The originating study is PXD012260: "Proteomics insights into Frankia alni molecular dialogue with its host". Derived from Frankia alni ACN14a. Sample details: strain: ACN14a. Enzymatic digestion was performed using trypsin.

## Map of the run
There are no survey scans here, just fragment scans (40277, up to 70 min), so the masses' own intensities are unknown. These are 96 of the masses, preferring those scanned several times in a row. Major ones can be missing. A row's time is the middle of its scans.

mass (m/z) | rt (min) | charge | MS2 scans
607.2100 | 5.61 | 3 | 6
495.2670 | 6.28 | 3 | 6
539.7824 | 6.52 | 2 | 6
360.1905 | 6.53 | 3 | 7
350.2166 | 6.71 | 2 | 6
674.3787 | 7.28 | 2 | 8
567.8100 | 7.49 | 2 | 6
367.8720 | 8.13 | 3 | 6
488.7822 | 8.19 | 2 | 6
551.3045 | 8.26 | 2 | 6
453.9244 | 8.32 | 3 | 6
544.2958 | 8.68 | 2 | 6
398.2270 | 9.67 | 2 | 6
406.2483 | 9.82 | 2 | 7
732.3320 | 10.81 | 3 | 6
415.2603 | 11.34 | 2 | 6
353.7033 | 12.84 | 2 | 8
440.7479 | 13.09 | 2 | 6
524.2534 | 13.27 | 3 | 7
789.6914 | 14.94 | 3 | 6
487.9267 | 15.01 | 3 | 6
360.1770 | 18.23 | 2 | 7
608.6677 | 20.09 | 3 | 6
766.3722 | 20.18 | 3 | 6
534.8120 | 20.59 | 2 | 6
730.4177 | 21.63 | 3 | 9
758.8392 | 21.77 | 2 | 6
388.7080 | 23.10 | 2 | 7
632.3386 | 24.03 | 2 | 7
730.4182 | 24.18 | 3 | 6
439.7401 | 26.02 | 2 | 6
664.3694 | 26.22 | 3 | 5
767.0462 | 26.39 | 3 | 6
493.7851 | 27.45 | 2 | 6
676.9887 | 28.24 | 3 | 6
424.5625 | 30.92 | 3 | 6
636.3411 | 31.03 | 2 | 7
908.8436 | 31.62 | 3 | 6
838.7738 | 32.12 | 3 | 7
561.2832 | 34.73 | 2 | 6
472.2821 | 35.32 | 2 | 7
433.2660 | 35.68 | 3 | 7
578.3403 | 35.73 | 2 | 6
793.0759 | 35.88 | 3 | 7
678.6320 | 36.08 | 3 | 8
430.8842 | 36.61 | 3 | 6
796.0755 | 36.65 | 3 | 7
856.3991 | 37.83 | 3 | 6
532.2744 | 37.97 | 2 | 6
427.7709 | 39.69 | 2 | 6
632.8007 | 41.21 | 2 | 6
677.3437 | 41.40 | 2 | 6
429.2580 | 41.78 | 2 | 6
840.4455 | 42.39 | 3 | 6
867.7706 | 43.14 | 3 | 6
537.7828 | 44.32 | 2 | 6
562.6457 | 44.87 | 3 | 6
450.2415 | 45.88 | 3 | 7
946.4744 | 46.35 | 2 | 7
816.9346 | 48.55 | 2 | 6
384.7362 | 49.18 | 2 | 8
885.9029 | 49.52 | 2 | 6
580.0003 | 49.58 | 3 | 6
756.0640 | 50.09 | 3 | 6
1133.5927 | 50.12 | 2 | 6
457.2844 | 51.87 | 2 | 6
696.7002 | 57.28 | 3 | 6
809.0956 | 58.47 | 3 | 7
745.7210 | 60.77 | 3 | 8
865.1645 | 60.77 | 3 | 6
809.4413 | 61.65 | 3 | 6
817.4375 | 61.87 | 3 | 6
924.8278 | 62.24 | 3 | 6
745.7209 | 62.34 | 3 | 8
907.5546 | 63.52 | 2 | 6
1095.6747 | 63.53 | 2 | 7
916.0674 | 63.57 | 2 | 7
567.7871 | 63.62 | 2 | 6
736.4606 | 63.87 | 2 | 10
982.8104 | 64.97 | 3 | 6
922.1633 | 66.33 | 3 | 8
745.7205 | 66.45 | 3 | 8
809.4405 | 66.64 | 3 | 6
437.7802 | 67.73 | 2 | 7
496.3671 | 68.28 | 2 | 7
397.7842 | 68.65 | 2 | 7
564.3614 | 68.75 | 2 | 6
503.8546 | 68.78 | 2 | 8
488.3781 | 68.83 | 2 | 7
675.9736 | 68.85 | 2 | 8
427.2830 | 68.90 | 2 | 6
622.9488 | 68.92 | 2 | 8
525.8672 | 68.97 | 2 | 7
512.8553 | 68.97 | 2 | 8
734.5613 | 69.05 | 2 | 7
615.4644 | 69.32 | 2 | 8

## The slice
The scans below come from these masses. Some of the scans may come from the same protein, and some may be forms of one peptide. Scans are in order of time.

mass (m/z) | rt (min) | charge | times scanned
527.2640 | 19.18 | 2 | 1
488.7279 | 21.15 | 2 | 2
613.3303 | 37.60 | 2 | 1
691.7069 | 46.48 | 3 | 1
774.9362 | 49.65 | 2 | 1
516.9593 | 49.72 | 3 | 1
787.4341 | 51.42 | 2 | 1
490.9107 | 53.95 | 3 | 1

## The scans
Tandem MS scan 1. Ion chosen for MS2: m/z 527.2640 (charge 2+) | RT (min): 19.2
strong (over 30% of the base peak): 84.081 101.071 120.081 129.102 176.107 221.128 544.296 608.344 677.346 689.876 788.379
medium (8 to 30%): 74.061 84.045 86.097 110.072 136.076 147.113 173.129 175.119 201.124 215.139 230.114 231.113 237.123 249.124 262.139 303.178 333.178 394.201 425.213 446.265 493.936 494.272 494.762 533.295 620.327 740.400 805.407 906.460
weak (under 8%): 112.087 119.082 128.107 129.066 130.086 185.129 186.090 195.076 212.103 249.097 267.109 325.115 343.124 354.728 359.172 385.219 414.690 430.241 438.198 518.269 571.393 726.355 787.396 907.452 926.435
Matches: {"FTQGSSLADK": "secure, 99%"}
Protein: Acyl-CoA dehydrogenase (FRAAL3561, Q0RJV6)
Matched peaks: [(74.06, "immonium T"), (84.05, "immonium Q-NH3"), (84.08, "immonium K-NH3"), (86.10, "immonium L/I"), (101.07, "immonium Q"), (120.08, "immonium F"), (129.10, "y1-H2O"), (130.09, "y1-NH3"), (147.11, "y1"), (173.13, "int. SL-CO"), (185.13, "int. LA"), (186.09, "int. QG"), (201.12, "int. SL"), (212.10, "int. TQ-H2O"), (221.13, "a2"), (230.11, "int. TQ"), (231.11, "b2-H2O"), (249.12, "b2"), (262.14, "y2"), (333.18, "y3"), (359.17, "b3-H2O"), (394.20, "y8-H2O^2"), (446.27, "y4"), (533.30, "y5"), (620.33, "y6"), (677.35, "y7"), (787.40, "y8-H2O"), (788.38, "y8-NH3"), (805.41, "y8"), (906.46, "y9")]

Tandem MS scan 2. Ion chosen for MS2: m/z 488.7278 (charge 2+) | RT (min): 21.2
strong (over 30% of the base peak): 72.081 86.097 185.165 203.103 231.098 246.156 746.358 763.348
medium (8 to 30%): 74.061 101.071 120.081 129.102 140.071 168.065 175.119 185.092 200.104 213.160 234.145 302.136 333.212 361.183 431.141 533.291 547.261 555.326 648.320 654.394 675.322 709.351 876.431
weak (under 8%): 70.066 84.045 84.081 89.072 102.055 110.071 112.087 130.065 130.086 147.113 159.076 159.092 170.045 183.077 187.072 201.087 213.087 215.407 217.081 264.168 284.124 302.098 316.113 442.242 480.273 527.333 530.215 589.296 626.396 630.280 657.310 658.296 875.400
Matches: {"TEAQWDAR": "secure, 99%"}
Protein: Short-chain acyl dehydrogenase (FRAAL3971, Q0RIQ4)
Matched peaks: [(74.06, "a1"), (84.05, "immonium E-H2O"), (101.07, "immonium Q"), (102.06, "immonium E"), (112.09, "immonium R-NH3"), (159.09, "immonium W"), (175.12, "y1"), (203.10, "a2"), (213.09, "b2-H2O"), (231.10, "b2"), (246.16, "y2"), (284.12, "b3-H2O"), (302.14, "b3"), (361.18, "y3"), (547.26, "y4"), (657.31, "y5-H2O"), (658.30, "y5-NH3"), (675.32, "y5"), (746.36, "y6"), (875.40, "y7")]
Another precursor seems to contribute: VLDDAEVSK (2+), giving y1 147.11, b2 213.16, y2 234.15, y3 333.21, y5 533.29, y6 648.32, y7 763.35, y8 876.43

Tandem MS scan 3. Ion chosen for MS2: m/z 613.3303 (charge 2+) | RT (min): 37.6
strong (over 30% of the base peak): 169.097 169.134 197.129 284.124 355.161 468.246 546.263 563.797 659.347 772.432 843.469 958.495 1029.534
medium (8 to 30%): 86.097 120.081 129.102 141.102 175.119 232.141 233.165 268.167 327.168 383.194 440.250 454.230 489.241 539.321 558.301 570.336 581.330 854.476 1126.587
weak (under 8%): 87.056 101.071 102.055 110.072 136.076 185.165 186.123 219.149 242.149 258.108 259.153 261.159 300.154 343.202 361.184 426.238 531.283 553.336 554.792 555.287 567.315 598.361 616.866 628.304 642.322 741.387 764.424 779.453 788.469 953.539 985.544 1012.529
Matches: {"VPADALLGQEGR": "secure, 99%"}
Protein: Acyl-CoA dehydrogenase (FRAAL3561, Q0RJV6)
Matched peaks: [(86.10, "immonium L/I"), (101.07, "immonium Q"), (102.06, "immonium E"), (141.10, "int. PA-CO"), (169.10, "int. PA"), (169.13, "a2"), (175.12, "y1"), (197.13, "b2"), (232.14, "y2"), (258.11, "int. QE"), (268.17, "b3"), (284.12, "int. PAD"), (300.15, "int. DAL"), (355.16, "int. PADA"), (361.18, "y3"), (383.19, "b4"), (426.24, "a5"), (454.23, "b5"), (468.25, "int. PADAL"), (489.24, "y4"), (539.32, "a6"), (546.26, "y5"), (554.79, "y11-H2O^2"), (555.29, "y11-NH3^2"), (563.80, "y11^2"), (567.32, "b6"), (581.33, "int. PADALL"), (642.32, "y6-NH3"), (659.35, "y6"), (772.43, "y7"), (843.47, "y8"), (958.50, "y9"), (1029.53, "y10"), (1126.59, "y11")]

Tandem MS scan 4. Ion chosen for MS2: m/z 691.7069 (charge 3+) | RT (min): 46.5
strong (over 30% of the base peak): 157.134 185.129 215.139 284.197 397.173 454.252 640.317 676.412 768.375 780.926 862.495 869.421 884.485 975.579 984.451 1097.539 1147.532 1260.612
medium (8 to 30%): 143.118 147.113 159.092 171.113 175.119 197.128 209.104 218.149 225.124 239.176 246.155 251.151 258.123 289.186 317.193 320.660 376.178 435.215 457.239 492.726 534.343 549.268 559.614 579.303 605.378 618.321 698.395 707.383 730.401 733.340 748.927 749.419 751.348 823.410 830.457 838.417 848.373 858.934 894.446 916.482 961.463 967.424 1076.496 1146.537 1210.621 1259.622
Matches: {"LAVLHAAWLIDTQGEHAAR isolated at M+1": "secure, 99%"}
Protein: Acyl-CoA dehydrogenase (FRAAL3561, Q0RJV6)
Matched peaks: [(143.12, "int. AV-CO"), (157.13, "a2"), (159.09, "immonium W"), (171.11, "int. AV"), (175.12, "y1"), (185.13, "b2"), (209.10, "int. HA"), (246.16, "y2"), (251.15, "int. LH"), (258.12, "int. AW"), (284.20, "b3"), (317.19, "y3"), (320.66, "y6^2"), (376.18, "y7-NH3^2"), (435.22, "y8^2"), (454.25, "y4"), (492.73, "y9^2"), (534.34, "b5"), (549.27, "y10^2"), (605.38, "b6"), (640.32, "y6"), (676.41, "b7"), (751.35, "y7-NH3"), (768.38, "y7"), (838.42, "y15^2"), (862.50, "b8"), (869.42, "y8"), (967.42, "y9-NH3"), (975.58, "b9"), (984.45, "y9"), (1097.54, "y10"), (1210.62, "y11")]

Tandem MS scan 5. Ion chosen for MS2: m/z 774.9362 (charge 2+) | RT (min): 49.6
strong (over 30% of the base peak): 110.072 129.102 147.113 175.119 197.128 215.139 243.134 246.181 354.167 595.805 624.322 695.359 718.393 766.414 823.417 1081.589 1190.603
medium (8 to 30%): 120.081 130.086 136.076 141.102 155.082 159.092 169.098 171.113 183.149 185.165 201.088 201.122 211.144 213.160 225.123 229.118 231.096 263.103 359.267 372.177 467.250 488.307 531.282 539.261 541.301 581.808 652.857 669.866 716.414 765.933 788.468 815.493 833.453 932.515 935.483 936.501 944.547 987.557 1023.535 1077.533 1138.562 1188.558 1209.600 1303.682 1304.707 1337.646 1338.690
Matches: {"LPGTVHEVVEEIVK": "secure, 99%"}
Protein: Short-chain acyl dehydrogenase (FRAAL3971, Q0RIQ4)
Matched peaks: [(110.07, "immonium H"), (129.10, "y1-H2O"), (130.09, "y1-NH3"), (147.11, "y1"), (155.08, "int. PG"), (183.15, "a2"), (185.17, "int. IV-CO"), (201.12, "int. TV"), (211.14, "b2"), (213.16, "int. IV"), (215.14, "int. EI-CO"), (225.12, "int. EI-H2O"), (229.12, "int. EV"), (243.13, "int. EI"), (246.18, "y2"), (354.17, "int. EEI-H2O"), (359.27, "y3"), (372.18, "int. EEI"), (488.31, "y4"), (531.28, "b10^2"), (541.30, "y9^2"), (595.81, "b11^2"), (669.87, "y12^2"), (716.41, "y6"), (718.39, "y13^2"), (765.93, "p-H2O^2"), (766.41, "p-NH3^2"), (815.49, "y7"), (833.45, "b8"), (932.52, "b9"), (1081.59, "y9"), (1190.60, "b11"), (1303.68, "b12")]

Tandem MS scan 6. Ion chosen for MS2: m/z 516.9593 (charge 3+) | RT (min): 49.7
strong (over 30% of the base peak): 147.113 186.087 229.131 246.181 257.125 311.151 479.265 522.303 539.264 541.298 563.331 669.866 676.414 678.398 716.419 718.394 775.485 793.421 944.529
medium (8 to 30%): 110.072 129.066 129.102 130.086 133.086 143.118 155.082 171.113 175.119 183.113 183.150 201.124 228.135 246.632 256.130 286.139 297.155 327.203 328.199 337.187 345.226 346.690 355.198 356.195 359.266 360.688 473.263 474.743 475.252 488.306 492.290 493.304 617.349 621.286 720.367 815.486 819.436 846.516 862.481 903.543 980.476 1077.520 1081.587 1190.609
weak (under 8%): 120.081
Same neutral mass as scan 5, at another charge and at about the same time. Recurring here: scan 5's y3, y4, y6, y7, y9, y9^2, y12^2 and y13^2.
Matches: {"LPGTVHEVVEEIVK": "secure, 99%"}
Protein: Short-chain acyl dehydrogenase (FRAAL3971, Q0RIQ4)
Matched peaks: [(110.07, "immonium H"), (129.10, "y1-H2O"), (130.09, "y1-NH3"), (147.11, "y1"), (183.15, "a2"), (246.18, "y2"), (256.13, "int. PGT"), (355.20, "int. PGTV"), (359.27, "y3"), (479.27, "y13^3"), (488.31, "y4"), (541.30, "y9^2"), (617.35, "y5"), (669.87, "y12^2"), (716.42, "y6"), (718.39, "y13^2"), (815.49, "y7"), (944.53, "y8"), (1081.59, "y9"), (1190.61, "b11")]

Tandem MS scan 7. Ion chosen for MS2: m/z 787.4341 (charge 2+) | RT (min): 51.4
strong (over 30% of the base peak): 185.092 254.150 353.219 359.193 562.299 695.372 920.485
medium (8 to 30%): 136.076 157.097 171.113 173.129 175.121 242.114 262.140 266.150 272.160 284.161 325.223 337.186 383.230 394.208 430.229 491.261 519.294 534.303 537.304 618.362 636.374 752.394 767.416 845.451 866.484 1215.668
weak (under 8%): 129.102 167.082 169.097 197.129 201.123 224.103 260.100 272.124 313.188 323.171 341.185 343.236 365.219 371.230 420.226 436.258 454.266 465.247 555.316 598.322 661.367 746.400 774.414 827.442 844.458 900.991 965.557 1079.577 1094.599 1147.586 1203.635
Matches: {"VATVPSVPAGPPAAPSGV": "secure, 99%"}
Protein: Acyl-CoA dehydrogenase (FRAAL3561, Q0RJV6)
Matched peaks: [(157.10, "y2-H2O"), (167.08, "int. PS-H2O"), (169.10, "int. PA"), (171.11, "b2"), (173.13, "int. TV-CO"), (185.09, "int. PS"), (197.13, "int. VP"), (201.12, "int. TV"), (224.10, "int. PSG-H2O"), (242.11, "int. PSG"), (254.15, "b3-H2O"), (262.14, "y3"), (266.15, "int. PPA"), (272.16, "b3"), (284.16, "int. VPS"), (323.17, "int. PAGP"), (337.19, "int. PPAA"), (341.19, "y4-H2O"), (343.24, "a4"), (353.22, "b4-H2O"), (359.19, "y4"), (371.23, "b4"), (383.23, "int. VPSV"), (420.23, "int. PAGPP"), (430.23, "y5"), (491.26, "int. PAGPPA"), (537.30, "b6-H2O"), (555.32, "b6"), (598.32, "y7"), (636.37, "b7-H2O"), (695.37, "y8"), (752.39, "y9"), (920.49, "y11"), (1203.64, "y14"), (1215.67, "b14")]
Another precursor seems to contribute: ASIM(ox)QIAADQGYEVVEQHVVR (3+), giving y1 175.12, y6 767.42, y7 866.48, y8 965.56, y9 1094.60

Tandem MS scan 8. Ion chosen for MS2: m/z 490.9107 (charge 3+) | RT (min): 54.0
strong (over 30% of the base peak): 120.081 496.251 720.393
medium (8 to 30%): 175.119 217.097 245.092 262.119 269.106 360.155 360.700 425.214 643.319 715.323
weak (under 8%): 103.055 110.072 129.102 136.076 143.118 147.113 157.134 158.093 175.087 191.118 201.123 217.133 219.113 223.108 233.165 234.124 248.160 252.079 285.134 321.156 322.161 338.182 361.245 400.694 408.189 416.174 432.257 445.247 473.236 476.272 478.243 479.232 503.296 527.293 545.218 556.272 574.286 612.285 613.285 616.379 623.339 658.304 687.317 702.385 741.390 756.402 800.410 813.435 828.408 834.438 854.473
Matches: {"MHFEIGLFASYR": "secure, 99%"}
Protein: Short-chain acyl dehydrogenase (FRAAL3971, Q0RIQ4)
Matched peaks: [(110.07, "immonium H"), (120.08, "immonium F"), (136.08, "immonium Y"), (158.09, "y1-NH3"), (175.12, "y1"), (191.12, "int. FA-CO"), (219.11, "int. FA"), (269.11, "b2"), (285.13, "int. HF"), (321.16, "y2-NH3"), (322.16, "y5^2"), (338.18, "y2"), (408.19, "y3-NH3"), (416.17, "b3"), (425.21, "y3"), (478.24, "y4-H2O"), (496.25, "y4"), (545.22, "b4"), (643.32, "y5"), (658.30, "b5"), (715.32, "b6"), (756.40, "y6"), (800.41, "a7"), (828.41, "b7")]
Another precursor seems to contribute: FNPFDLTK (2+), giving y1 147.11, y2 248.16, b2 262.12, y3 361.25, y4 476.27, y5 623.34, y6 720.39, y7 834.44

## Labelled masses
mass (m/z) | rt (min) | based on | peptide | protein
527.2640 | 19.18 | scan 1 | FTQGSSLADK | Acyl-CoA dehydrogenase (Q0RJV6)
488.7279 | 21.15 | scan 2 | TEAQWDAR | Short-chain acyl dehydrogenase (Q0RIQ4)
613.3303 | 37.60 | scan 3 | VPADALLGQEGR | Acyl-CoA dehydrogenase (Q0RJV6)
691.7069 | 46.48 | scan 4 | LAVLHAAWLIDTQGEHAAR isolated at M+1 | Acyl-CoA dehydrogenase (Q0RJV6)
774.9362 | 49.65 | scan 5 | LPGTVHEVVEEIVK | Short-chain acyl dehydrogenase (Q0RIQ4)
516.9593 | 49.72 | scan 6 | LPGTVHEVVEEIVK | Short-chain acyl dehydrogenase (Q0RIQ4)
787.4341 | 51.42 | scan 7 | VATVPSVPAGPPAAPSGV | Acyl-CoA dehydrogenase (Q0RJV6)
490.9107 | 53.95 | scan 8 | MHFEIGLFASYR | Short-chain acyl dehydrogenase (Q0RIQ4)

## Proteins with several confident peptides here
- Scans 1, 3, 4 and 7: 4 peptides of Acyl-CoA dehydrogenase (FRAAL3561, Q0RJV6). These scans cover residues 234-245, 284-293, 312-330 and 425-442 of its 442 residues.
- Scans 2, 5, 6 and 8: 3 peptides of Short-chain acyl dehydrogenase (FRAAL3971, Q0RIQ4). These scans cover residues 43-64 and 206-217 of its 355 residues.